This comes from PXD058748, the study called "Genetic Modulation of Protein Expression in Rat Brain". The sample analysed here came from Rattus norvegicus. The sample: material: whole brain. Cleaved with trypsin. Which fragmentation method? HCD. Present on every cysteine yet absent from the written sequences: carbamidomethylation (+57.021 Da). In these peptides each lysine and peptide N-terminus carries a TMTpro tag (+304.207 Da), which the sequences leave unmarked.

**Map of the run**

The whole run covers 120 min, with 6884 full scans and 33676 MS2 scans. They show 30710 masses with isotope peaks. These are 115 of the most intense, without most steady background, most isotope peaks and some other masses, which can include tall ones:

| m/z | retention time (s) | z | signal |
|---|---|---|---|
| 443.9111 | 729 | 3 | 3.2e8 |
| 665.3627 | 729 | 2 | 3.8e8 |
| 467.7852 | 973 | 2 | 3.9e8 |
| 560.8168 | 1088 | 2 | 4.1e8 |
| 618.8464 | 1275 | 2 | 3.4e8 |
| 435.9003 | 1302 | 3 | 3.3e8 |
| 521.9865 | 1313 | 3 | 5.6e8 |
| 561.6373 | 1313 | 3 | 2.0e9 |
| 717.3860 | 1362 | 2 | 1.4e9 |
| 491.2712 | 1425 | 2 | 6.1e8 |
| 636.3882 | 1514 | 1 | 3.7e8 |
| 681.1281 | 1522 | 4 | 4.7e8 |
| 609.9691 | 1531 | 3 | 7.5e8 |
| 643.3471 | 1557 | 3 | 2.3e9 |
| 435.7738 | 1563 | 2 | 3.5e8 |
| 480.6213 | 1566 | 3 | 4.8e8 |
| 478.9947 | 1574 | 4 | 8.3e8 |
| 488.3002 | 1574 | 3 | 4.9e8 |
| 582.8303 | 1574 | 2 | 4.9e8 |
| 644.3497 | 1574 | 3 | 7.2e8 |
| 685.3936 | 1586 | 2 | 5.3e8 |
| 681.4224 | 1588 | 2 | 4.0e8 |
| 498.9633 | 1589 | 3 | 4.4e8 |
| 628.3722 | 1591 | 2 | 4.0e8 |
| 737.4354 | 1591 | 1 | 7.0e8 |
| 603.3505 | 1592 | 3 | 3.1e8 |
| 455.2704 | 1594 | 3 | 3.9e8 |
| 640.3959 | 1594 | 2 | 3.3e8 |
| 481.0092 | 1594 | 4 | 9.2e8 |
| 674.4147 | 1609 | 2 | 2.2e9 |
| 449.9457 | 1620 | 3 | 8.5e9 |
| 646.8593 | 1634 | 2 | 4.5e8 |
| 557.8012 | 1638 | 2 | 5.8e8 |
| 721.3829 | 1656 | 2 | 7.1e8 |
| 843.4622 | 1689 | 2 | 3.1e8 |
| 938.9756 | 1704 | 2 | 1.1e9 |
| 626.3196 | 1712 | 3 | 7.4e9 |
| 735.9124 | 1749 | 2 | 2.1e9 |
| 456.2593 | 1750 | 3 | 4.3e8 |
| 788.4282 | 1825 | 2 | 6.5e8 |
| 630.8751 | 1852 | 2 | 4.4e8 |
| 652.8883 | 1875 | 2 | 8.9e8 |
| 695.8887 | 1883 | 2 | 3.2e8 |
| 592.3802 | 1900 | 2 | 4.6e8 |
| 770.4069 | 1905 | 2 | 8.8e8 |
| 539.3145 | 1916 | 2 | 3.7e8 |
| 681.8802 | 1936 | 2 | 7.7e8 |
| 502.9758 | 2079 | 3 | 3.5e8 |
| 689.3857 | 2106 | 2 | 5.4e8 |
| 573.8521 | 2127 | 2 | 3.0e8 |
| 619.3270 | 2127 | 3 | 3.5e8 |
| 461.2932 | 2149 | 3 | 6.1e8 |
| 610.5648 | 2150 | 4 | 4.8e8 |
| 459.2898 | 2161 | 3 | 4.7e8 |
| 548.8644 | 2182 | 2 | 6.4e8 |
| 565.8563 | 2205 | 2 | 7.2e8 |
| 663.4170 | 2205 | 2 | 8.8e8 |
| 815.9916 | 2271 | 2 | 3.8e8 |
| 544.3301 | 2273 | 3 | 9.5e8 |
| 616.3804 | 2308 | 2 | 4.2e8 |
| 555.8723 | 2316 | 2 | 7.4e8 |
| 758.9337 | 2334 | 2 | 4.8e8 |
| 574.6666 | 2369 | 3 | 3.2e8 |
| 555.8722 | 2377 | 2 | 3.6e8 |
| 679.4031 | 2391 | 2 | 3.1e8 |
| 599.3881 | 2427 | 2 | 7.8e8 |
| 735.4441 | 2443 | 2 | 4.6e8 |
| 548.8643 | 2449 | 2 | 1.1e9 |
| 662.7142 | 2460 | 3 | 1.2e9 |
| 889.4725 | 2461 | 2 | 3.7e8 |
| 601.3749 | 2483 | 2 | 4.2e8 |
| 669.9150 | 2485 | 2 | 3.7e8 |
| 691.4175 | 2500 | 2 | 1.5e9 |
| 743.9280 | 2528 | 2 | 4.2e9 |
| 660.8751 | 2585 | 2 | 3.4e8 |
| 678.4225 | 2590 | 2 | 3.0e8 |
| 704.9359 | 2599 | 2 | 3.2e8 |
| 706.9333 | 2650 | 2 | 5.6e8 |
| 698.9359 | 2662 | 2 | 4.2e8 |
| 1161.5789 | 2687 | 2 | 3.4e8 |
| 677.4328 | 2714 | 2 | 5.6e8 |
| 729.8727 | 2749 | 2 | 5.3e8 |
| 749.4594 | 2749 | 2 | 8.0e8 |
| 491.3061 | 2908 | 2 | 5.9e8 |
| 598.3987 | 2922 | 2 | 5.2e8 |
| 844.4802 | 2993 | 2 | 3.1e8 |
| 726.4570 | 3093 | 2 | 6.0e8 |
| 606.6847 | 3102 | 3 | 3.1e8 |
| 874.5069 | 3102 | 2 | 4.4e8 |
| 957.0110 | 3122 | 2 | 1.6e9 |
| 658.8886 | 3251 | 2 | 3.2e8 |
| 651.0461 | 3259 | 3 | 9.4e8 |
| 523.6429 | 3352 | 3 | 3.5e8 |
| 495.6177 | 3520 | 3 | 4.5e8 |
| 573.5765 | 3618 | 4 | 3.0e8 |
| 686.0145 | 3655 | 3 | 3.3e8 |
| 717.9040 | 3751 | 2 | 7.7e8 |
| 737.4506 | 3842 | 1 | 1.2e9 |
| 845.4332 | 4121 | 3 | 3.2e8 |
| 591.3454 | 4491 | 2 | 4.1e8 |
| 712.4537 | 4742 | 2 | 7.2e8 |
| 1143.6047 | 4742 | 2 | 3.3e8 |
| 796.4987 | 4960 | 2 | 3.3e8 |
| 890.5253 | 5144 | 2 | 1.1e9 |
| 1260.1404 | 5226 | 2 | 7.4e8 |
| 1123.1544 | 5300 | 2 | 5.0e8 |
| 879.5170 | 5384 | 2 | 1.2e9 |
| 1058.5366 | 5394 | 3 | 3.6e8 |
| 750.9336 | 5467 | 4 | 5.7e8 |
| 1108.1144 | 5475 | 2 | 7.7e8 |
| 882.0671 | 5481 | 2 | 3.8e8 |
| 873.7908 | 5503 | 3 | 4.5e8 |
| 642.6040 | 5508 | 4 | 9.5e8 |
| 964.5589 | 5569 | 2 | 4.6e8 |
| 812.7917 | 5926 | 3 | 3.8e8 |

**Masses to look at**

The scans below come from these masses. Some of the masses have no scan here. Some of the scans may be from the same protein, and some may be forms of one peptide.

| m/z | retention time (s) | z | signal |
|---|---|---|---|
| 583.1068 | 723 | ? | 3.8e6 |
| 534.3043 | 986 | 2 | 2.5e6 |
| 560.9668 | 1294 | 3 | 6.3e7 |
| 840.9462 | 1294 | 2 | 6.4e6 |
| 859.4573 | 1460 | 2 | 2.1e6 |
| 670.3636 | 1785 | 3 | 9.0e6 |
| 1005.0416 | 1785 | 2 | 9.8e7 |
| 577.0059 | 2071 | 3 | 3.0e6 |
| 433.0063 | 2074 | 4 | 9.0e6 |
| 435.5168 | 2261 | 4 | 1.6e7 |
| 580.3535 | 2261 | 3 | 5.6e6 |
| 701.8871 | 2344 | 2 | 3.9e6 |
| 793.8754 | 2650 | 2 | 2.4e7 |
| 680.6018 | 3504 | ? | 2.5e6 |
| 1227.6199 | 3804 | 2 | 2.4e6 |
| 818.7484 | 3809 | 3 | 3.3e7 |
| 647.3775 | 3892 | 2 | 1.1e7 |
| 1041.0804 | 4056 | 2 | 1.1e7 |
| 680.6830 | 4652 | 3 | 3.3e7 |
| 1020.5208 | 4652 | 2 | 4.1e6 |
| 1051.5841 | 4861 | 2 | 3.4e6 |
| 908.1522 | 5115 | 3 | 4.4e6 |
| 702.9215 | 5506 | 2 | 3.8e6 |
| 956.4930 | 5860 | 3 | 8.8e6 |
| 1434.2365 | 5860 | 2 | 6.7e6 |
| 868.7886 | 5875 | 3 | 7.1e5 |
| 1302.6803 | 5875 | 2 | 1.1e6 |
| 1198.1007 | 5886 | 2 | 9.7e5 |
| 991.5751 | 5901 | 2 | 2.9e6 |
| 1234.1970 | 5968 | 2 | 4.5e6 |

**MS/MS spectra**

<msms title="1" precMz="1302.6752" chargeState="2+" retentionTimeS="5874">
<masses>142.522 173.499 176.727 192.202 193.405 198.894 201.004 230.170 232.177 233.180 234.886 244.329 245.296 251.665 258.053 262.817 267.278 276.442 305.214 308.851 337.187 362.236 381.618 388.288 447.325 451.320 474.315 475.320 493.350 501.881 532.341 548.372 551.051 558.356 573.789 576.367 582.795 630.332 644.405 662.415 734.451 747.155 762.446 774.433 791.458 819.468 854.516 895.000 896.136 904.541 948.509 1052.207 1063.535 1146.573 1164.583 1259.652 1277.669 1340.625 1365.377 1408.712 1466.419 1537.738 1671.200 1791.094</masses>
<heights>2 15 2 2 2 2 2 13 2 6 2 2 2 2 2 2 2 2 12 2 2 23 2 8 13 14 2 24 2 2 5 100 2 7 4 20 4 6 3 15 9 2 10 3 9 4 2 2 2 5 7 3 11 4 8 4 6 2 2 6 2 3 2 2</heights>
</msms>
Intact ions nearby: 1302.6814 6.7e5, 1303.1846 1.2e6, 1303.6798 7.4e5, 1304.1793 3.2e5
Explained peaks:
y1 +K: 451.320
y2 +P: 548.372
y3 +N: 662.415
y4 +E: 791.458
y5 +L: 904.541
b1 +G: 362.236
b2 +I: 475.320
b3 +T: 576.367
b4 +W: 762.446
b5 +G: 819.468
b6 +E: 948.509
b7 +D: 1063.535
b8 +T: 1164.583
b9 +L: 1277.669
b10 +M: 1408.712
b11 +E: 1537.738
y3-H2O: 644.405
y4-NH3: 774.433
b3-H2O: 558.356
b8-H2O: 1146.573
b9-H2O: 1259.652
a2: 447.325
a4: 734.451
cleaved tag: 305.214
Candidate peptides:
- GITWGEDTLMEYLENPK: 0.99

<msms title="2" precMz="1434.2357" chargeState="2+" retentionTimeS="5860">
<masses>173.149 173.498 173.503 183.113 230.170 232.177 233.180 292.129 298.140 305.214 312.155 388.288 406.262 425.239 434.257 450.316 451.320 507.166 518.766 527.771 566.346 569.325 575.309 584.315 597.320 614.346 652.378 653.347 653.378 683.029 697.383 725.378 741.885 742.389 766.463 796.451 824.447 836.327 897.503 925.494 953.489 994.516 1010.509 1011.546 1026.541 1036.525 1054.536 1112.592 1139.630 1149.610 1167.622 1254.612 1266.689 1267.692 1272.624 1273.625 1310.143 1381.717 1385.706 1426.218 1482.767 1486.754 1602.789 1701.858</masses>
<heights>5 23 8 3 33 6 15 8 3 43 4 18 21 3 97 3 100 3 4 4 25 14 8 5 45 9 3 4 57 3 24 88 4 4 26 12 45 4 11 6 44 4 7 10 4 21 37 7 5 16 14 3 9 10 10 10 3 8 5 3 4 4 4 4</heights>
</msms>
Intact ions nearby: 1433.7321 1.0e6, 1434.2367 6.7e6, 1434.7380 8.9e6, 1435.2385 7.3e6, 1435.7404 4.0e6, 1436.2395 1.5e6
Explained peaks:
y1 +K: 451.320
y2 +D: 566.346
y3 +S: 653.378
y4 +L: 766.463
y5 +M: 897.503
y6 +N: 1011.546
y7 +T: 1112.592
y8 +C: 1272.624
y9 +L: 1385.706
y10 +T: 1486.754
b1 +E: 434.257
b2 +Y: 597.320
b3 +Q: 725.378
b4 +V: 824.447
b5 +E: 953.489
b6 +T: 1054.536
b7 +I: 1167.622
b8 +V: 1266.689
b9 +D: 1381.717
b10 +T: 1482.767
y6-NH3: 994.516
y8-H2O: 1254.612
b6-H2O: 1036.525
b7-H2O: 1149.610
a1: 406.262
a2: 569.325
a3: 697.383
a4: 796.451
a5: 925.494
a6: 1026.541
a7: 1139.630
int YQ: 292.129
int CTNM: 507.166
cleaved tag: 305.214
b8 M+1: 1267.692
y8 M+1: 1273.625
Candidate peptides:
- EYQVETIVDTLCTNMLSDK: 0.99

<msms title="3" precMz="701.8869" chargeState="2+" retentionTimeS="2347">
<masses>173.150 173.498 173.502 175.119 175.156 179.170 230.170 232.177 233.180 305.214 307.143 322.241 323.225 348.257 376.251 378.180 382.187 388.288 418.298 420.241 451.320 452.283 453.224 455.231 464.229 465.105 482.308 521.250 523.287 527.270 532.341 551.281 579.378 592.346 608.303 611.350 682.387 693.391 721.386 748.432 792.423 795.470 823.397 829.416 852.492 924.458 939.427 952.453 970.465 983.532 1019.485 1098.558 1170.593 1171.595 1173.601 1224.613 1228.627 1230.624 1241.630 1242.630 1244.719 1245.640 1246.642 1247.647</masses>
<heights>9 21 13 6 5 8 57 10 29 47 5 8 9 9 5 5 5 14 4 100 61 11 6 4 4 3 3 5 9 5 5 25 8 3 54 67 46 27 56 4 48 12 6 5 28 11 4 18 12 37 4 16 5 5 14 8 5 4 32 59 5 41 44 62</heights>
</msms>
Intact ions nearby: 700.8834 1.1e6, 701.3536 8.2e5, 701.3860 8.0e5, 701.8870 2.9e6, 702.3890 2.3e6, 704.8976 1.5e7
Explained peaks:
y1 +K: 451.320
y2 +C: 611.350
y3 +A: 682.387
y4 +L: 795.470
y5 +G: 852.492
y6 +M: 983.532
b1 +D: 420.241
b2 +M: 551.281
b3 +G: 608.303
b4 +L: 721.386
b5 +A: 792.423
b6 +C: 952.453
a2: 523.287
a4: 693.391
a6: 924.458
cleaved tag: 305.214
Candidate peptides:
- DMGLACK: 0.99

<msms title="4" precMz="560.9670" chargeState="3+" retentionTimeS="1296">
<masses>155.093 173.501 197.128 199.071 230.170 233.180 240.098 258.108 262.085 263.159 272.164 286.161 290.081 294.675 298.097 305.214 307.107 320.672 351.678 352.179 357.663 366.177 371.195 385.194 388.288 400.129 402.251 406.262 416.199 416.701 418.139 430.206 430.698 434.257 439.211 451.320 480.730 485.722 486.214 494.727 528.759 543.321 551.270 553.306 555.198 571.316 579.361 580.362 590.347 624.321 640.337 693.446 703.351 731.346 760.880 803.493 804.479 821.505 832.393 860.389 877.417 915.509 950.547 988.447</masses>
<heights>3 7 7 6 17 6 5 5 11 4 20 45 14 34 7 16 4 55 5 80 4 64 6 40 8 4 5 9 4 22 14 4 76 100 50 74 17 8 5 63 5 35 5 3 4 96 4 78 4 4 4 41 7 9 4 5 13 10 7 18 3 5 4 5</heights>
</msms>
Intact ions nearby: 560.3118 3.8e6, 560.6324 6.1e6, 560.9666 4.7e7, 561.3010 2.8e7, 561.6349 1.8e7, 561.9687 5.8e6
Explained peaks:
y1 +K: 451.320
y2 +E: 580.362
y3 +L: 693.446
y4 +Q: 821.505
y5 +E: 950.547
y7^2+ +HC: 624.321
b1 +E: 434.257
b2 +H: 571.316
b2^2+: 286.161
b3 +C: 731.346
b3^2+: 366.177
b4 +E: 860.389
b4^2+: 430.698
b5 +Q: 988.447
b5^2+: 494.727
b6^2+ +L: 551.270
y4-H2O: 803.493
y4-NH3: 804.479
y4-H2O^2+: 402.251
b2-H2O: 553.306
b5-H2O^2+: 485.722
b5-NH3^2+: 486.214
a1: 406.262
a2: 543.321
a3: 703.351
a4: 832.393
int EQ-H2O: 240.098
int EQ: 258.108
int CE-CO: 262.085
int CE: 290.081
int HC: 298.097
int EQL: 371.195
int CEQ-H2O: 400.129
int CEQ: 418.139
int HCEQ: 555.198
cleaved tag: 305.214
Candidate peptides:
- EHCEQLEK: 0.99

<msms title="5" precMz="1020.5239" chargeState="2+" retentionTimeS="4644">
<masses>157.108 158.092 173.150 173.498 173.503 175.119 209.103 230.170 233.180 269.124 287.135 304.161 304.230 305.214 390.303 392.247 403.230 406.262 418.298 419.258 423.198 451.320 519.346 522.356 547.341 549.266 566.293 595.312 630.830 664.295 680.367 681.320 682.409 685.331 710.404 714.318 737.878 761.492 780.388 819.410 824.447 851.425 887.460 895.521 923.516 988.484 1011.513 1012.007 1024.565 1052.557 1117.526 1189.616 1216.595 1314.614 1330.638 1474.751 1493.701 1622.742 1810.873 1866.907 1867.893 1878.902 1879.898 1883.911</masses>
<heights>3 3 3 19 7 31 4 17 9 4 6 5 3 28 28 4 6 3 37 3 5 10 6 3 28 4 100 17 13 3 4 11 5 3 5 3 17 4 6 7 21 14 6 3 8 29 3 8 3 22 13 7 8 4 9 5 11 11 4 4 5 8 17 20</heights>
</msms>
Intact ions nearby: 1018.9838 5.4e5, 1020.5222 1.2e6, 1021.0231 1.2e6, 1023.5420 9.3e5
Explained peaks:
y1 +R: 175.119
y2 +E: 304.161
y3 +V: 403.230
y4 +Y: 566.293
y5 +D: 681.320
y6 +V: 780.388
y7 +A: 851.425
y8 +H: 988.484
y9 +E: 1117.526
y10 +V: 1216.595
y11 +N: 1330.638
y12 +Y: 1493.701
y13 +E: 1622.742
b1 +I: 418.298
b2 +E: 547.341
b3 +Y: 710.404
b4 +N: 824.447
b5 +V: 923.516
b6 +E: 1052.557
b7 +H: 1189.616
b7^2+: 595.312
b8^2+ +A: 630.830
b9^2+ +V: 680.367
b10 +D: 1474.751
b10^2+: 737.878
b11^2+ +Y: 819.410
y1-H2O: 157.108
y1-NH3: 158.092
y2-NH3: 287.135
y4-NH3: 549.266
y5-NH3: 664.295
a1: 390.303
a2: 519.346
a3: 682.409
a5: 895.521
a6: 1024.565
precursor-H2O^2+: 1011.513
precursor-NH3^2+: 1012.007
int HA: 209.103
int HAVD: 423.198
cleaved tag: 305.214
Candidate peptides:
- IEYNVEHAVDYVER: 0.99

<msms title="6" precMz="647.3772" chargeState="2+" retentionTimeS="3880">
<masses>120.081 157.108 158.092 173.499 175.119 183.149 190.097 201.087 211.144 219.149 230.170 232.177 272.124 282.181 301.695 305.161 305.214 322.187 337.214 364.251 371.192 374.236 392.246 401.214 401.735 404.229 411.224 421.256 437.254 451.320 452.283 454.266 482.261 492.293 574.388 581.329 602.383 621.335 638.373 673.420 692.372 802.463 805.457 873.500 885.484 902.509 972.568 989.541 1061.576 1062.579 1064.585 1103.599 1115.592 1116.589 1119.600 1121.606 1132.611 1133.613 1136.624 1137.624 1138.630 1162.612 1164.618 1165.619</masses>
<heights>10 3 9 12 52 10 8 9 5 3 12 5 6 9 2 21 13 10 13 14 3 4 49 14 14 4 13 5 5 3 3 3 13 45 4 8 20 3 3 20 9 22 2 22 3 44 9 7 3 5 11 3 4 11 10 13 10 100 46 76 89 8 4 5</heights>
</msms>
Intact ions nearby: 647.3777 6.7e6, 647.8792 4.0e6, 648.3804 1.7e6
Explained peaks:
y1 +R: 175.119
y2 +F: 322.187
y3 +V: 421.256
y4 +A: 492.293
y5 +E: 621.335
y6 +A: 692.372
y7 +I: 805.457
y8 +P: 902.509
b1 +S: 392.246
b3 +PI: 602.383
b4 +A: 673.420
b5 +E: 802.463
b6 +A: 873.500
b7 +V: 972.568
y1-H2O: 157.108
y1-NH3: 158.092
y2-NH3: 305.161
y3-NH3: 404.229
y8-NH3: 885.484
a1: 364.251
a3: 574.388
precursor-H2O^2+: 638.373
int AEA: 272.124
int PIA: 282.181
int AEAV: 371.192
int PIAE: 411.224
int PIAEA: 482.261
int PIAEAV: 581.329
imm. F: 120.081
cleaved tag: 305.214
Candidate peptides:
- SPIAEAVFR: 0.99

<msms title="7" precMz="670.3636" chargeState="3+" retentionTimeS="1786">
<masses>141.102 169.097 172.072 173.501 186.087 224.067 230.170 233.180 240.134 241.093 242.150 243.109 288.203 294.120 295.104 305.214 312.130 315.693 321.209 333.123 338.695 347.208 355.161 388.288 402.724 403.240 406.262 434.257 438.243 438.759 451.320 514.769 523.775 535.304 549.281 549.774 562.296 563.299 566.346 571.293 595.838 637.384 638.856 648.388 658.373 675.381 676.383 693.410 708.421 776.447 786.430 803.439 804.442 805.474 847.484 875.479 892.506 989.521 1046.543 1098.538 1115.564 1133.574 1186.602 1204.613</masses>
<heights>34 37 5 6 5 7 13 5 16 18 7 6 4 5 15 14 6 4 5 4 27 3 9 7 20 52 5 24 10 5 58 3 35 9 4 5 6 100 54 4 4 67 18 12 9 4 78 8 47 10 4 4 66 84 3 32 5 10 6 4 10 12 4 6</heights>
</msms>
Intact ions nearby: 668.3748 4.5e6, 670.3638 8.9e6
Explained peaks:
y1 +K: 451.320
y2 +D: 566.346
y3 +A: 637.384
y4 +A: 708.421
y5 +P: 805.474
y5^2+: 403.240
y6^2+ +A: 438.759
b1 +E: 434.257
b2 +E: 563.299
b3 +L: 676.383
b4 +Q: 804.442
b5 +A: 875.479
b6 +N: 989.521
b7 +G: 1046.543
b8 +S: 1133.574
b9 +A: 1204.613
b3-H2O: 658.373
b4-H2O: 786.430
b8-H2O: 1115.564
b9-H2O: 1186.602
a1: 406.262
a2: 535.304
a3: 648.388
a4: 776.447
a5: 847.484
int AP-CO: 141.102
int AP: 169.097
int NG: 172.072
int AN: 186.087
int APA: 240.134
int LQ: 242.150
int ANG: 243.109
int PAAD: 355.161
cleaved tag: 305.214
Candidate peptides:
- EELQANGSAPAADK: 0.99

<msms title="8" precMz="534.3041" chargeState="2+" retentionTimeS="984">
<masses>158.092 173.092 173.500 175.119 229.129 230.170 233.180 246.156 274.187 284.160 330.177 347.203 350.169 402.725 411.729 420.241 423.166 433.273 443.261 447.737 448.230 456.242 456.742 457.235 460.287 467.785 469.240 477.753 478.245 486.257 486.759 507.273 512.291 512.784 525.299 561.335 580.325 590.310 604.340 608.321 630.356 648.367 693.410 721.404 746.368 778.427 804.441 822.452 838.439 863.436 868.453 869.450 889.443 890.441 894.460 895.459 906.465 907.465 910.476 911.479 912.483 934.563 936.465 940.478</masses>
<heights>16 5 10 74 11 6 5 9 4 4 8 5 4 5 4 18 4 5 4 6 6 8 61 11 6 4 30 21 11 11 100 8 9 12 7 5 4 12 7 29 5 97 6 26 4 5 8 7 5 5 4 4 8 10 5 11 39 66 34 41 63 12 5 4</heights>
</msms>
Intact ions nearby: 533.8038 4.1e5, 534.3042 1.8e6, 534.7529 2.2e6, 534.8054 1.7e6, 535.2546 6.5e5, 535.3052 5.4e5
Explained peaks:
y1 +R: 175.119
y2 +A: 246.156
y3 +T: 347.203
y4 +L: 460.287
y5 +T: 561.335
y6 +S: 648.367
b1 +D: 420.241
b2 +S: 507.273
b3 +T: 608.321
b4 +L: 721.404
b5 +T: 822.452
y1-NH3: 158.092
y2-NH3: 229.129
y3-NH3: 330.177
y4-NH3: 443.261
y6-H2O: 630.356
b3-H2O: 590.310
b5-H2O: 804.441
a3: 580.325
a4: 693.410
precursor-H2O^2+: 525.299
Candidate peptides:
- DSTLTAR: 0.99

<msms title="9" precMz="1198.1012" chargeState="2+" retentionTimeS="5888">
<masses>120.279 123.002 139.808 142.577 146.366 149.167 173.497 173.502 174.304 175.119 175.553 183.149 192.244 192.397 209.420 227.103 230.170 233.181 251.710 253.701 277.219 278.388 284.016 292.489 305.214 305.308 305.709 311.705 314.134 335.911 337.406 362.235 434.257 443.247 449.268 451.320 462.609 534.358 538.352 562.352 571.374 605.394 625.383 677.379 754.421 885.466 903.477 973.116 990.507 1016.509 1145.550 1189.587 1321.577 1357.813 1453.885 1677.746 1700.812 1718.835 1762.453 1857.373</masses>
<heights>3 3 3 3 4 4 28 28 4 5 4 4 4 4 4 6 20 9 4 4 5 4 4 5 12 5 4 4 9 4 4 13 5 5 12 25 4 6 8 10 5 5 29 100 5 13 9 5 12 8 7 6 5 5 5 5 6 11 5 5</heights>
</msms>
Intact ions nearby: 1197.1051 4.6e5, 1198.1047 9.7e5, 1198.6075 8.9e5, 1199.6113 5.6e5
Explained peaks:
y1 +K: 451.320
y2 +S: 538.352
y3 +S: 625.383
y4 +E: 754.421
y5 +M: 885.466
y6 +M: 1016.509
y7 +E: 1145.550
y12: 1718.835
b1 +G: 362.235
b2 +S: 449.268
b3 +L: 562.352
b4 +D: 677.379
b6 +PE: 903.477
b7 +S: 990.507
y12-H2O: 1700.812
a3: 534.358
precursor-NH3^2+: 1189.587
int PE: 227.103
int PES: 314.134
cleaved tag: 305.214
Candidate peptides:
- GSLDPESIFEMMESSK: 0.99

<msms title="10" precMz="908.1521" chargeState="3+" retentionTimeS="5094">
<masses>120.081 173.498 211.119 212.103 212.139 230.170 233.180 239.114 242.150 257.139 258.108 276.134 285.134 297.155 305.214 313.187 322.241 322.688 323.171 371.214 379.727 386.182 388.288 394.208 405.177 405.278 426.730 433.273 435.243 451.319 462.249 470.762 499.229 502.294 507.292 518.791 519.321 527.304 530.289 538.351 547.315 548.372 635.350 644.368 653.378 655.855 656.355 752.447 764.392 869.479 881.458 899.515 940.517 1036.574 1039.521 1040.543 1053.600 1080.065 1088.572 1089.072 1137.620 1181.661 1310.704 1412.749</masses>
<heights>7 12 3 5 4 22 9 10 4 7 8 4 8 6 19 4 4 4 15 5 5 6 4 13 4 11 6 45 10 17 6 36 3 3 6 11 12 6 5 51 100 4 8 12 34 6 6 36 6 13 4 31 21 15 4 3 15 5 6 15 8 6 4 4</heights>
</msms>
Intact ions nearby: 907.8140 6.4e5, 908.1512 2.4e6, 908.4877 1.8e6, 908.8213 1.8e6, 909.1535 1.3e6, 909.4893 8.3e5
Explained peaks:
y1 +K: 451.319
y2 +S: 538.351
y3 +D: 653.378
y4 +V: 752.447
y5 +F: 899.515
y6 +H: 1036.574
y6^2+: 518.791
y7 +T: 1137.620
y9 +FQ: 1412.749
y16^2+: 1088.572
b1 +Q: 433.273
b2 +N: 547.315
b3 +P: 644.368
b5 +PQ: 869.479
b6 +A: 940.517
b7 +L: 1053.600
b8 +Q: 1181.661
b9 +E: 1310.704
y16-NH3^2+: 1080.065
b2-NH3: 530.289
a1: 405.278
a2: 519.321
int TH-CO: 211.119
int NP: 212.103
int TH: 239.114
int LQ: 242.150
int HF-CO: 257.139
int QE: 258.108
int FQ: 276.134
int HF: 285.134
int PQA: 297.155
int QAL: 313.187
int PPQ: 323.171
int THF: 386.182
int PPQA: 394.208
int QEF: 405.177
int HFVD: 499.229
int PPQAL: 507.292
int PPQALQ: 635.350
imm. F: 120.081
cleaved tag: 305.214
y16^2+ M+1: 1089.072
Candidate peptides:
- QNPPQALQEFQTHFVDSK: 0.99

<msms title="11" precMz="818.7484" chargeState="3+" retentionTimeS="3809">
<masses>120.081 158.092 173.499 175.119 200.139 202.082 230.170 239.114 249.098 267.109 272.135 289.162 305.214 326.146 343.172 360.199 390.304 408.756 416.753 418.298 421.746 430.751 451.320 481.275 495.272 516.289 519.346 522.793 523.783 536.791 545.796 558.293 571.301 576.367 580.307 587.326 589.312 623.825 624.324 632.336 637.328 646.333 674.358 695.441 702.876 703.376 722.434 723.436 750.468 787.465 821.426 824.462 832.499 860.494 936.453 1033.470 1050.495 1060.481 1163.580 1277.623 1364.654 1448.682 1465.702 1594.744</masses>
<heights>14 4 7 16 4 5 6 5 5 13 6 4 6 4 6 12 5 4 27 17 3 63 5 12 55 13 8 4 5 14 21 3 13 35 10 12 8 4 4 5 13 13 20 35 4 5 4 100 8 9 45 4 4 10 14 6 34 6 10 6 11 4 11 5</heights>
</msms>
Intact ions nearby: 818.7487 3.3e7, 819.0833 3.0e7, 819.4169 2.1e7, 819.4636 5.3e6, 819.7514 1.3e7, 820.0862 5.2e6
Explained peaks:
y1 +R: 175.119
y2 +N: 289.162
y3 +A: 360.199
y5 +GV: 516.289
y6 +A: 587.326
y7 +S: 674.358
y8 +F: 821.426
y9 +D: 936.453
y10 +N: 1050.495
y11 +I: 1163.580
y12 +N: 1277.623
y13 +S: 1364.654
y14 +T: 1465.702
y15 +E: 1594.744
b1 +L: 418.298
b2 +T: 519.346
b3 +G: 576.367
b4 +F: 723.436
b5 +H: 860.494
b5^2+: 430.751
b6^2+ +E: 495.272
b7^2+ +T: 545.796
b8^2+ +S: 589.312
b9^2+ +N: 646.333
b10^2+ +I: 702.876
y1-NH3: 158.092
y2-NH3: 272.135
y3-NH3: 343.172
y10-NH3: 1033.470
y14-NH3: 1448.682
b5-H2O^2+: 421.746
b7-H2O^2+: 536.791
b8-H2O^2+: 580.307
b9-H2O^2+: 637.328
a1: 390.304
a4: 695.441
a5: 832.499
int SN: 202.082
int HE-CO: 239.114
int HE-H2O: 249.098
int HE: 267.109
imm. F: 120.081
cleaved tag: 305.214
b10^2+ M+1: 703.376
Candidate peptides:
- LTGFHETSNINDFSAGVANR: 0.99

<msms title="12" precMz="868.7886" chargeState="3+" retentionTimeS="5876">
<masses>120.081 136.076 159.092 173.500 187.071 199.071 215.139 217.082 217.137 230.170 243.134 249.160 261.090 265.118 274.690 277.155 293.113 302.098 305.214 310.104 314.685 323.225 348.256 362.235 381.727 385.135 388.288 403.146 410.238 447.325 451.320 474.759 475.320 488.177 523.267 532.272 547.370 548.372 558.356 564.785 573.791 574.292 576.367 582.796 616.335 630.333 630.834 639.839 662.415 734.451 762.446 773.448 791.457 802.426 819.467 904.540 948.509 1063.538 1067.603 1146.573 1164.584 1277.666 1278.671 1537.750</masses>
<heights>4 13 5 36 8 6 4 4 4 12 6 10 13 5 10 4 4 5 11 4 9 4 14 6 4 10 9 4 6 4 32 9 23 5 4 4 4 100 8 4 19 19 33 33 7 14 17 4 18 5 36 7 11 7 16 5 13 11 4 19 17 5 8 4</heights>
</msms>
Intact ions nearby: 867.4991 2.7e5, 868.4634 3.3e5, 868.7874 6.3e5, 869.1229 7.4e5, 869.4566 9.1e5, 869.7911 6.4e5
The same neutral mass as scan 1, at another charge and at about the same time. Recurring here: that scan's b8, b9, b11, y1, y2, y3, y4 and y5.
Explained peaks:
y1 +K: 451.320
y2 +P: 548.372
y2^2+: 274.690
y3 +N: 662.415
y4 +E: 791.457
y5 +L: 904.540
y6 +Y: 1067.603
b1 +G: 362.235
b2 +I: 475.320
b3 +T: 576.367
b4 +W: 762.446
b5 +G: 819.467
b6 +E: 948.509
b7 +D: 1063.538
b8 +T: 1164.584
b9 +L: 1277.666
b11 +ME: 1537.750
y4-H2O: 773.448
b3-H2O: 558.356
b8-H2O: 1146.573
a2: 447.325
a4: 734.451
int GE: 187.071
int DT-H2O: 199.071
int IT: 215.139
int DT: 217.082
int LE: 243.134
int YL-CO: 249.160
int ME: 261.090
int EY-CO: 265.118
int YL: 277.155
int EY: 293.113
int GED: 302.098
int GEDT: 403.146
int WGED: 488.177
imm. Y: 136.076
imm. W: 159.092
cleaved tag: 305.214
Candidate peptides:
- GITWGEDTLMEYLENPK: 0.99

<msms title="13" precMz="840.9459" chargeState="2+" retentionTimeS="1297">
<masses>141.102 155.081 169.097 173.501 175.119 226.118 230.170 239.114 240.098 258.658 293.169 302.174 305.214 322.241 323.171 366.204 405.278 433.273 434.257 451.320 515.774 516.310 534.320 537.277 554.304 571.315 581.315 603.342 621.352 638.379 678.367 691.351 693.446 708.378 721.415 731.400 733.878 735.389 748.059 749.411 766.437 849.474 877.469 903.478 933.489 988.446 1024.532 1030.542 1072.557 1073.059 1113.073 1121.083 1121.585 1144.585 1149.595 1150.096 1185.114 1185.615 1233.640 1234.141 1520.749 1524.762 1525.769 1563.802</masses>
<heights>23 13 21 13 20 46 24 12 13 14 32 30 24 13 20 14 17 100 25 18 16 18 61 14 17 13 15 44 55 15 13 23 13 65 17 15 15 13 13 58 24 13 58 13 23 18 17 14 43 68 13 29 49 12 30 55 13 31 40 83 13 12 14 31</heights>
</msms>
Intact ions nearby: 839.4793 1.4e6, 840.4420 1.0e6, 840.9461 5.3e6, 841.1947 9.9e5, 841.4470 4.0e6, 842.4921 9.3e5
The same neutral mass as scan 4, in a different charge state and at about the same time. Recurring here: scan 4's b1, b2, b5, y1 and y3.
Explained peaks:
y1 +K: 451.320
y3 +LE: 693.446
b1 +E: 434.257
b2 +H: 571.315
b5 +CEQ: 988.446
cleaved tag: 305.214
Candidate peptides:
- EHCEQLEK: 0.90

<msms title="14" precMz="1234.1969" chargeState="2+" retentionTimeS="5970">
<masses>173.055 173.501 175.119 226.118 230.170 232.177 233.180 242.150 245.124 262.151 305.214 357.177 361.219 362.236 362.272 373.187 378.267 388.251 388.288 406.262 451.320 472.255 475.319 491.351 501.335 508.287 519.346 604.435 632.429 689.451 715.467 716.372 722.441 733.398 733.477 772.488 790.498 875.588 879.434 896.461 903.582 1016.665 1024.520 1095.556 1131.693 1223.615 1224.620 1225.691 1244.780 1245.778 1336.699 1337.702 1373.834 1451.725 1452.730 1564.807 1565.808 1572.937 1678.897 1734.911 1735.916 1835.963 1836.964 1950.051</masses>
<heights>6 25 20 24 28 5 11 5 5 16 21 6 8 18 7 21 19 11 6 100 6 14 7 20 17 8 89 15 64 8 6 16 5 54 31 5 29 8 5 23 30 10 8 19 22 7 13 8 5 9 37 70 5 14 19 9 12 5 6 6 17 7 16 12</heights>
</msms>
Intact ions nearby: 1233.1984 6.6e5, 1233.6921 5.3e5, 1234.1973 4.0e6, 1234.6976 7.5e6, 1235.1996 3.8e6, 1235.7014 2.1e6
Explained peaks:
y1 +R: 175.119
y2 +S: 262.151
y3 +V: 361.219
y4 +F: 508.287
y6 +PQ: 733.398
y7 +Y: 896.461
y8 +Q: 1024.520
y9 +A: 1095.556
y10 +Q: 1223.615
y11 +L: 1336.699
y12 +D: 1451.725
y13 +L: 1564.807
y15 +GL: 1734.911
y16 +T: 1835.963
b1 +T: 406.262
b2 +L: 519.346
b3 +L: 632.429
b4 +T: 733.477
b5 +G: 790.498
b6 +L: 903.582
b7 +L: 1016.665
b8 +D: 1131.693
b9 +L: 1244.780
y2-NH3: 245.124
y6-NH3: 716.372
y7-NH3: 879.434
b2-H2O: 501.335
b4-H2O: 715.467
b5-H2O: 772.488
a1: 378.267
a2: 491.351
a3: 604.435
a6: 875.588
precursor-NH3^2+: 1225.691
int PQ: 226.118
int LQ: 242.150
int DLQ: 357.177
int PQF: 373.187
int PQFV: 472.255
cleaved tag: 305.214
y12 M+1: 1452.730
y13 M+1: 1565.808
Candidate peptides:
- TLLTGLLDLQAQYPQFVSR: 0.99

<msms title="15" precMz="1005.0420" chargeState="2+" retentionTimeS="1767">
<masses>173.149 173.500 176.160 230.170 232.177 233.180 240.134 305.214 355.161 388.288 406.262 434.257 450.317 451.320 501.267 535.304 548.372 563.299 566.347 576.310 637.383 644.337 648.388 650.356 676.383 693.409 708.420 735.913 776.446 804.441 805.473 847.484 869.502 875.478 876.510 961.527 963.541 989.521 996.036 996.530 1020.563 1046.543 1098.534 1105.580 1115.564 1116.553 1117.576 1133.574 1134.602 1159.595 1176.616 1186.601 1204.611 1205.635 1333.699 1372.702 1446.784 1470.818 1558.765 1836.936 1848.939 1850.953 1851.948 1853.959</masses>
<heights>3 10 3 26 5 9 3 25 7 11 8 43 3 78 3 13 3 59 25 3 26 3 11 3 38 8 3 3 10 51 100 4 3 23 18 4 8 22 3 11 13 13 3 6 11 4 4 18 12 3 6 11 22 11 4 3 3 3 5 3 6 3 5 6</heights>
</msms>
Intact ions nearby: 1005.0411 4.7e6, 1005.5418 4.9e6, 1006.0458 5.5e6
The same neutral mass as scan 7, in a different charge state and at about the same time. Recurring here: that scan's b7, b8, b9, y1, y2, y3, y4 and y5.
Explained peaks:
y1 +K: 451.320
y2 +D: 566.347
y3 +A: 637.383
y4 +A: 708.420
y5 +P: 805.473
y6 +A: 876.510
y7 +S: 963.541
y8 +G: 1020.563
y9 +N: 1134.602
y10 +A: 1205.635
y11 +Q: 1333.699
y12 +L: 1446.784
b1 +E: 434.257
b2 +E: 563.299
b3 +L: 676.383
b4 +Q: 804.441
b5 +A: 875.478
b6 +N: 989.521
b7 +G: 1046.543
b8 +S: 1133.574
b9 +A: 1204.611
b11 +PA: 1372.702
b13 +AD: 1558.765
y9-NH3: 1117.576
b8-H2O: 1115.564
b8-NH3: 1116.553
b9-H2O: 1186.601
a1: 406.262
a2: 535.304
a3: 648.388
a4: 776.446
a5: 847.484
a6: 961.527
a8: 1105.580
a9: 1176.616
precursor-H2O^2+: 996.036
precursor-NH3^2+: 996.530
int APA: 240.134
int PAAD: 355.161
cleaved tag: 305.214
Candidate peptides:
- EELQANGSAPAADK: 0.99

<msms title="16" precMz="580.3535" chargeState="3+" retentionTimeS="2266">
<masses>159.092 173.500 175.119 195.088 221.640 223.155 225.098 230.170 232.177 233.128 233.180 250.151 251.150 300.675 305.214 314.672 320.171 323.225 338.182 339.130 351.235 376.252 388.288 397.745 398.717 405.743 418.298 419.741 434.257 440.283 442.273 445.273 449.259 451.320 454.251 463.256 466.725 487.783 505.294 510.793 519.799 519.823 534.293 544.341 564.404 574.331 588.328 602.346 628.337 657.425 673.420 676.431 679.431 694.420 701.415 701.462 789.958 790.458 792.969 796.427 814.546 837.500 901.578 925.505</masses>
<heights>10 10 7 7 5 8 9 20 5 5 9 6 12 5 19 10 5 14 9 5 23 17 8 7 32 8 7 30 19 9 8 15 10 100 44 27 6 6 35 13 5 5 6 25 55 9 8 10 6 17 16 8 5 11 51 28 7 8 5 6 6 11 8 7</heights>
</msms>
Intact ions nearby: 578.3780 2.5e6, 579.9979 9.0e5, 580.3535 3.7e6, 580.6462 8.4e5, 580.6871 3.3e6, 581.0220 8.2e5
Explained peaks:
y1 +K: 451.320
y2 +L: 564.404
y3 +H: 701.462
y3^2+: 351.235
y4 +L: 814.546
y5 +S: 901.578
y6^2+ +H: 519.823
b1 +E: 434.257
b2 +A: 505.294
b3 +P: 602.346
b4 +V: 701.415
b5^2+ +H: 419.741
b6 +S: 925.505
b6^2+: 463.256
b7^2+ +L: 519.799
b8^2+ +H: 588.328
b6-H2O^2+: 454.251
b7-H2O^2+: 510.793
a4: 673.420
int LH-CO: 223.155
int HS: 225.098
int LH: 251.150
int HSL-H2O: 320.171
int HSL: 338.182
cleaved tag: 305.214
Candidate peptides:
- EAPVHSLHLK: 0.99

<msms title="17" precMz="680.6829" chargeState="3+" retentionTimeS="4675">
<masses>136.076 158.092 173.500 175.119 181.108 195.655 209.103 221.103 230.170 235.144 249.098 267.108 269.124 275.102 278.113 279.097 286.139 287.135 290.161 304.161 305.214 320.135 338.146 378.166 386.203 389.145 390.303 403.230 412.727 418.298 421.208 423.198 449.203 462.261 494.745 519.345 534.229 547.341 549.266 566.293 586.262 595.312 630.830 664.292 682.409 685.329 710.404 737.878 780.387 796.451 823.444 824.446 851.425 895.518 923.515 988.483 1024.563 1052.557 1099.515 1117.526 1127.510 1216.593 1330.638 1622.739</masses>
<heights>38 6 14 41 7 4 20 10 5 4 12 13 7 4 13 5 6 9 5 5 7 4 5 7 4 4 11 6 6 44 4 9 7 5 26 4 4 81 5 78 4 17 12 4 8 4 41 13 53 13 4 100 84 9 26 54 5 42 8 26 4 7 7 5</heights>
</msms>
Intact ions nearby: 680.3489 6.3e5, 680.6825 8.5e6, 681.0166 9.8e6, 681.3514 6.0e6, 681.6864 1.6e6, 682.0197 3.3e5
Same neutral mass as scan 5, at another charge. Recurring here: scan 5's y4, y6, y7, y8, y9, y10, y11 and y13.
Explained peaks:
y1 +R: 175.119
y2 +E: 304.161
y3 +V: 403.230
y4 +Y: 566.293
y6 +VD: 780.387
y7 +A: 851.425
y8 +H: 988.483
y8^2+: 494.745
y9 +E: 1117.526
y10 +V: 1216.593
y11 +N: 1330.638
y13 +EY: 1622.739
b1 +I: 418.298
b2 +E: 547.341
b3 +Y: 710.404
b4 +N: 824.446
b5 +V: 923.515
b6 +E: 1052.557
b7^2+ +H: 595.312
b8^2+ +A: 630.830
b10^2+ +VD: 737.878
y1-NH3: 158.092
y2-NH3: 287.135
y3-NH3: 386.203
y4-NH3: 549.266
y5-NH3: 664.292
y9-H2O: 1099.515
a1: 390.303
a2: 519.345
a3: 682.409
a4: 796.451
a5: 895.518
a6: 1024.563
int HA-CO: 181.108
int HA: 209.103
int EH-H2O: 249.098
int EH: 267.108
int YN: 278.113
int DY: 279.097
int AVD: 286.139
int EHA-H2O: 320.135
int EHA: 338.146
int VDY: 378.166
int HAVD: 423.198
int AVDY: 449.203
imm. Y: 136.076
cleaved tag: 305.214
Candidate peptides:
- IEYNVEHAVDYVER: 0.99

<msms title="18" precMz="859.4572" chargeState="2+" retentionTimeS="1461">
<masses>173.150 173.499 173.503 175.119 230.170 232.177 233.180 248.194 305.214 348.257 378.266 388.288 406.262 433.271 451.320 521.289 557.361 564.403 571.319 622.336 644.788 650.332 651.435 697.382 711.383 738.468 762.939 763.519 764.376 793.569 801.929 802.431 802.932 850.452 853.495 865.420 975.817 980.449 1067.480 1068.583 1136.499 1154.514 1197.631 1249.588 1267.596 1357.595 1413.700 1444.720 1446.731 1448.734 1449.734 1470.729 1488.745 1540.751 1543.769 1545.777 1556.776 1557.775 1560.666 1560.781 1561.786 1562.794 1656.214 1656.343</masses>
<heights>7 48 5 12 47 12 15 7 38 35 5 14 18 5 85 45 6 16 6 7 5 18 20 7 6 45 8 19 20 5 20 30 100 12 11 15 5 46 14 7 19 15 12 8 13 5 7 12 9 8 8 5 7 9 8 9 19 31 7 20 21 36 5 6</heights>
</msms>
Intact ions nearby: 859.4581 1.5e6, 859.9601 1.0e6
Explained peaks:
y1 +K: 451.320
y2 +L: 564.403
y3 +S: 651.435
y4 +S: 738.468
y5 +D: 853.495
y7 +NT: 1068.583
y8 +E: 1197.631
b1 +T: 406.262
b2 +D: 521.289
b3 +E: 650.332
b4 +N: 764.376
b5 +T: 865.420
b6 +D: 980.449
b7 +S: 1067.480
b8 +S: 1154.514
b9 +L: 1267.596
b8-H2O: 1136.499
b9-H2O: 1249.588
a1: 378.266
a3: 622.336
precursor-H2O^2+: 850.452
cleaved tag: 305.214
Candidate peptides:
- TDENTDSSLK: 0.99

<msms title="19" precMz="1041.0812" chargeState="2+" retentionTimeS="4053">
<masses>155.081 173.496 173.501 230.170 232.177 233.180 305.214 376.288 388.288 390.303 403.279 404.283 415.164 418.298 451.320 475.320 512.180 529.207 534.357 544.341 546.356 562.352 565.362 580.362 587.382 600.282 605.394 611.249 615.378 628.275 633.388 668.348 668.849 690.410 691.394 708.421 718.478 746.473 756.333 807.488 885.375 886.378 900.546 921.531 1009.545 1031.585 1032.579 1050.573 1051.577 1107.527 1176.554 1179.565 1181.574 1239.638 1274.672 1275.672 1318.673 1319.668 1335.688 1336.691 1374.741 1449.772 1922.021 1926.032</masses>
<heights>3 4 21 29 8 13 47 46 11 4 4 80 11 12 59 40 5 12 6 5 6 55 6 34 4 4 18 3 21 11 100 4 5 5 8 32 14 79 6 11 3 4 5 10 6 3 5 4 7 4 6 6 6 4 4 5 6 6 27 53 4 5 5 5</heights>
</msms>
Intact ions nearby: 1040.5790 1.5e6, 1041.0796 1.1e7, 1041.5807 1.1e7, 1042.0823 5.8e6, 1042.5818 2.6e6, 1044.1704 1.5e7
Explained peaks:
y1 +K: 451.320
y2 +E: 580.362
y3 +Q: 708.421
y4 +V: 807.488
y5 +N: 921.531
y6 +E: 1050.573
y9 +PGM: 1335.688
y9^2+: 668.348
b1 +V: 404.283
b2 +A: 475.320
b3 +S: 562.352
b4 +A: 633.388
b5 +L: 746.473
b7 +PG: 900.546
b8 +M: 1031.585
b10 +EN: 1274.672
y3-H2O: 690.410
y3-NH3: 691.394
y9-NH3: 1318.673
b3-H2O: 544.341
b4-H2O: 615.378
a1: 376.288
a3: 534.357
a4: 605.394
a5: 718.478
int PG: 155.081
int PGME: 415.164
int PGMEN: 529.207
int PGMENV: 628.275
cleaved tag: 305.214
y9^2+ M+1: 668.849
b10 M+1: 1275.672
y9-NH3 M+1: 1319.668
Candidate peptides:
- VASALPGMENVQEK: 0.99

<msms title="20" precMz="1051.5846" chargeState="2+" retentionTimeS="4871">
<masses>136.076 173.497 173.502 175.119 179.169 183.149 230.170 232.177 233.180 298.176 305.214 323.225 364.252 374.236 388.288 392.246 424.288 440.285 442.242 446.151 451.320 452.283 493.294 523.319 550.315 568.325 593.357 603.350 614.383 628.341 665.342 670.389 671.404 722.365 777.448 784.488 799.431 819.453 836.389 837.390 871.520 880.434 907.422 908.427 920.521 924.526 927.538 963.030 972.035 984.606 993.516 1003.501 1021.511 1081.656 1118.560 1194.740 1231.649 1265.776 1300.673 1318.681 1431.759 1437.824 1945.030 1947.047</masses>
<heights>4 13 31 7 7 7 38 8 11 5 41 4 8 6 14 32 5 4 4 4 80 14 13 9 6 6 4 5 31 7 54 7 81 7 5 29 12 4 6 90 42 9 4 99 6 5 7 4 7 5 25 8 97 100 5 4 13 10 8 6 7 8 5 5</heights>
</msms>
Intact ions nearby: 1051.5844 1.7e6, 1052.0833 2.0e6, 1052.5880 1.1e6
Explained peaks:
y1 +K: 451.320
y2 +Y: 614.383
y3 +G: 671.404
y4 +L: 784.488
y5 +S: 871.520
y6 +L: 984.606
y7 +P: 1081.656
y8 +L: 1194.740
y9 +A: 1265.776
y11 +GD: 1437.824
b1 +S: 392.246
b2 +T: 493.294
b3 +G: 550.315
b4 +D: 665.342
b5 +G: 722.365
b6 +D: 837.390
b7 +A: 908.427
b8 +L: 1021.511
b9 +P: 1118.560
b10 +L: 1231.649
b11 +S: 1318.681
b12 +L: 1431.759
b8-H2O: 1003.501
b11-H2O: 1300.673
a1: 364.252
a7: 880.434
a8: 993.516
int PLS: 298.176
imm. Y: 136.076
cleaved tag: 305.214
Candidate peptides:
- STGDGDALPLSLGYK: 0.99

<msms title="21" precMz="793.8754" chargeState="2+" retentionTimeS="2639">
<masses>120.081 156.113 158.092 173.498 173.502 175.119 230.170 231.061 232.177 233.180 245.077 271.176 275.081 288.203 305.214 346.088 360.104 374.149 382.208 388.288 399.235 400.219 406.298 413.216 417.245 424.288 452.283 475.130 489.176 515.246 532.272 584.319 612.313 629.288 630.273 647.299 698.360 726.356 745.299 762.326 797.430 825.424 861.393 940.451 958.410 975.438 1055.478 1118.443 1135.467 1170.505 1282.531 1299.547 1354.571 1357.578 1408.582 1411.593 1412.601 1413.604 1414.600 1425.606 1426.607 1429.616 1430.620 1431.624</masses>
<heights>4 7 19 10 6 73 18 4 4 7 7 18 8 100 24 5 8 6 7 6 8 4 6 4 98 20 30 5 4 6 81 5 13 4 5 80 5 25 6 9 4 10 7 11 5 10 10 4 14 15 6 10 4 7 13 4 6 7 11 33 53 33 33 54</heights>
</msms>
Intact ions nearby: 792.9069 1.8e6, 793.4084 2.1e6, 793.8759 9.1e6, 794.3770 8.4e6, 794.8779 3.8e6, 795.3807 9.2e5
Explained peaks:
y1 +R: 175.119
y2 +L: 288.203
y3 +E: 417.245
y4 +D: 532.272
y5 +D: 647.299
y6 +D: 762.326
y7 +V: 861.393
y8 +N: 975.438
y9 +C: 1135.467
b1 +F: 452.283
b2 +C: 612.313
b3 +N: 726.356
b4 +V: 825.424
b5 +D: 940.451
b6 +D: 1055.478
b7 +D: 1170.505
b8 +E: 1299.547
y1-NH3: 158.092
y2-NH3: 271.176
y3-H2O: 399.235
y3-NH3: 400.219
y4-NH3: 515.246
y5-H2O: 629.288
y5-NH3: 630.273
y6-NH3: 745.299
y8-NH3: 958.410
y9-NH3: 1118.443
b8-NH3: 1282.531
a1: 424.288
a2: 584.319
a3: 698.360
a4: 797.430
int DD: 231.061
int DE: 245.077
int CN: 275.081
int DDD: 346.088
int DDE: 360.104
int CNV: 374.149
int DDDE: 475.130
int CNVD: 489.176
imm. F: 120.081
cleaved tag: 305.214
Candidate peptides:
- FCNVDDDELR: 0.99

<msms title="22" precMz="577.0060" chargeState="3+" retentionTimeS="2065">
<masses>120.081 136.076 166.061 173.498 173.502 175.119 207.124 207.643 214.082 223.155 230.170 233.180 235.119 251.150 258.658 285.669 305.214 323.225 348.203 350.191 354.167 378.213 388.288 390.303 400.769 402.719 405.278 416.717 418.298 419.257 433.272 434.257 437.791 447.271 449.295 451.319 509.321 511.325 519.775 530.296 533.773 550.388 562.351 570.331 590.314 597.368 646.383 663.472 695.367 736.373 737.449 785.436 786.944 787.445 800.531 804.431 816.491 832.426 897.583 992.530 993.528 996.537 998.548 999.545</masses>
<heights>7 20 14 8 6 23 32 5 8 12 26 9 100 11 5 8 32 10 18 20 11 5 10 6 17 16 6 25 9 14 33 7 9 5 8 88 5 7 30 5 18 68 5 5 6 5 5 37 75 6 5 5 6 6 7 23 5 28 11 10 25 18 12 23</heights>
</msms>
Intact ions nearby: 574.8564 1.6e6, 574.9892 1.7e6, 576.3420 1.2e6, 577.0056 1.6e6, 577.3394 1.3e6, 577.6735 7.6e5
Explained peaks:
y1 +K: 451.319
y2 +V: 550.388
y3 +I: 663.472
y4 +H: 800.531
y4^2+: 400.769
y5 +P: 897.583
y5^2+: 449.295
b1 +Q: 433.272
b3 +FD: 695.367
b4 +H: 832.426
b4^2+: 416.717
b6^2+ +PH: 533.773
b7^2+ +I: 590.314
a1: 405.278
a4: 804.431
int PHI: 348.203
int PHIV: 447.271
imm. F: 120.081
cleaved tag: 305.214
Candidate peptides:
- QFDHPHIVK: 0.99

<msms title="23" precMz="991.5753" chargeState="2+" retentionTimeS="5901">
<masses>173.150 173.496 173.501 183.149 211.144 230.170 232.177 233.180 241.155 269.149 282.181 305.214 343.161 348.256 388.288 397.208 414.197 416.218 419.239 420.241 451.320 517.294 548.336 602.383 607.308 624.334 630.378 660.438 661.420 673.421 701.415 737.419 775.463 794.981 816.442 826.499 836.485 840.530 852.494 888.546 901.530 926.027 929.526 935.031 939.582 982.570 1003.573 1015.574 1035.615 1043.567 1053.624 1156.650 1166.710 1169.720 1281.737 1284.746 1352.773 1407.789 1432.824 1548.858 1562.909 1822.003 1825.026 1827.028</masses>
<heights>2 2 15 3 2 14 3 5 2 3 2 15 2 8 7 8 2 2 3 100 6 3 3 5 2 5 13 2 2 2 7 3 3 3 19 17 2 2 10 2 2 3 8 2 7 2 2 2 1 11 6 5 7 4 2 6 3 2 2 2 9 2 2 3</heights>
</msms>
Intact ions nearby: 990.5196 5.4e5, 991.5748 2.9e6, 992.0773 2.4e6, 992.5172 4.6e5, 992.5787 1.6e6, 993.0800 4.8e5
Explained peaks:
y4: 826.499
y5 +I: 939.582
y6 +N: 1053.624
y7 +L: 1166.710
y8 +D: 1281.737
y9 +A: 1352.773
y11 +PL: 1562.909
b1 +D: 420.241
b2 +P: 517.294
b3 +L: 630.378
b4 +A: 701.415
b5 +D: 816.442
b6 +L: 929.526
b7 +N: 1043.567
b8 +I: 1156.650
b9^2+ +K: 794.981
b10^2+ +D: 852.494
b11^2+ +F: 926.027
y6-H2O: 1035.615
a3: 602.383
a4: 673.421
a6: 901.530
a7: 1015.574
precursor-H2O^2+: 982.570
int PL-CO: 183.149
int PL: 211.144
int PLA: 282.181
int DLN: 343.161
int PLAD: 397.208
int ADLN: 414.197
int KD: 548.336
int PLADLN: 624.334
int NIK: 660.438
int IKD: 661.420
int NIKD: 775.463
cleaved tag: 305.214
Candidate peptides:
- DPLADLNIKDFL: 0.99

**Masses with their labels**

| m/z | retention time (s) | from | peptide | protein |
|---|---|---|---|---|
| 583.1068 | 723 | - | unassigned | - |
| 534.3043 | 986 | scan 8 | DSTLTAR | Aars1 |
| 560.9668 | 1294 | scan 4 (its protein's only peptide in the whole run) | EHCEQLEK | Uqcrh (rests on one peptide) |
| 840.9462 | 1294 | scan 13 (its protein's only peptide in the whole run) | EHCEQLEK | Uqcrh (rests on one peptide) |
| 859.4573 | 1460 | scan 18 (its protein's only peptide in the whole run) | TDENTDSSLK | Rusc1 (rests on one peptide) |
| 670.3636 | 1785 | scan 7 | EELQANGSAPAADK | Marcks |
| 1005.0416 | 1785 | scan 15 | EELQANGSAPAADK | Marcks |
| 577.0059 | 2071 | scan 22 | QFDHPHIVK | Ptk2 |
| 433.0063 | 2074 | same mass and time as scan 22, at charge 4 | QFDHPHIVK | Ptk2 |
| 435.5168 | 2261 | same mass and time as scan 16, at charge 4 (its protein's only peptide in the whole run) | EAPVHSLHLK | Adissp (rests on one peptide) |
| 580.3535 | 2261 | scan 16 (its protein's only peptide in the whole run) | EAPVHSLHLK | Adissp (rests on one peptide) |
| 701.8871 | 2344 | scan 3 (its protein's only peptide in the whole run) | DMGLACK | Coa7 (rests on one peptide) |
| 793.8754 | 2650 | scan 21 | FCNVDDDELR | Cand1 |
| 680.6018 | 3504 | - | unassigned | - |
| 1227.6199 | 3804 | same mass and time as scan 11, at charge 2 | LTGFHETSNINDFSAGVANR | Glul |
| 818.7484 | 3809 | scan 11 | LTGFHETSNINDFSAGVANR | Glul |
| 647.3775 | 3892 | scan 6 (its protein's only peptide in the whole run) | SPIAEAVFR | Low molecular weight phosphotyrosine protein phosphatase (A0ABK0LKL1) (rests on one peptide) |
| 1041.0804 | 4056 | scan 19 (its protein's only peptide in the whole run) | VASALPGMENVQEK | Rab6b (rests on one peptide) |
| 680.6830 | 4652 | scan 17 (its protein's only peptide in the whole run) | IEYNVEHAVDYVER | Stx1a (rests on one peptide) |
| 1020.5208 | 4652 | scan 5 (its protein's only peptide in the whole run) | IEYNVEHAVDYVER | Stx1a (rests on one peptide) |
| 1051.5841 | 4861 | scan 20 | STGDGDALPLSLGYK | Mvd |
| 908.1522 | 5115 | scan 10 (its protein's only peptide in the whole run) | QNPPQALQEFQTHFVDSK | Them4 (rests on one peptide) |
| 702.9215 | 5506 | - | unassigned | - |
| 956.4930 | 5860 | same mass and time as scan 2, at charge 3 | EYQVETIVDTLCTNMLSDK | Cand1 |
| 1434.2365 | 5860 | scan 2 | EYQVETIVDTLCTNMLSDK | Cand1 |
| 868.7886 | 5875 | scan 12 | GITWGEDTLMEYLENPK | Cycs |
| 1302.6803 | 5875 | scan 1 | GITWGEDTLMEYLENPK | Cycs |
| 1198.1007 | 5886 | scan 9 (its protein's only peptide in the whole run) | GSLDPESIFEMMESSK | Exosc7 (rests on one peptide) |
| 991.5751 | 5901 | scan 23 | DPLADLNIKDFL | Snap91 |
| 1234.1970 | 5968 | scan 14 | TLLTGLLDLQAQYPQFVSR | Abat |

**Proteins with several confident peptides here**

- Scans 2 and 21: 2 peptides of Cullin-associated NEDD8-dissociated protein 1 (Cand1, P97536). These scans cover residues 81-99 and 263-272 of its 1230 residues.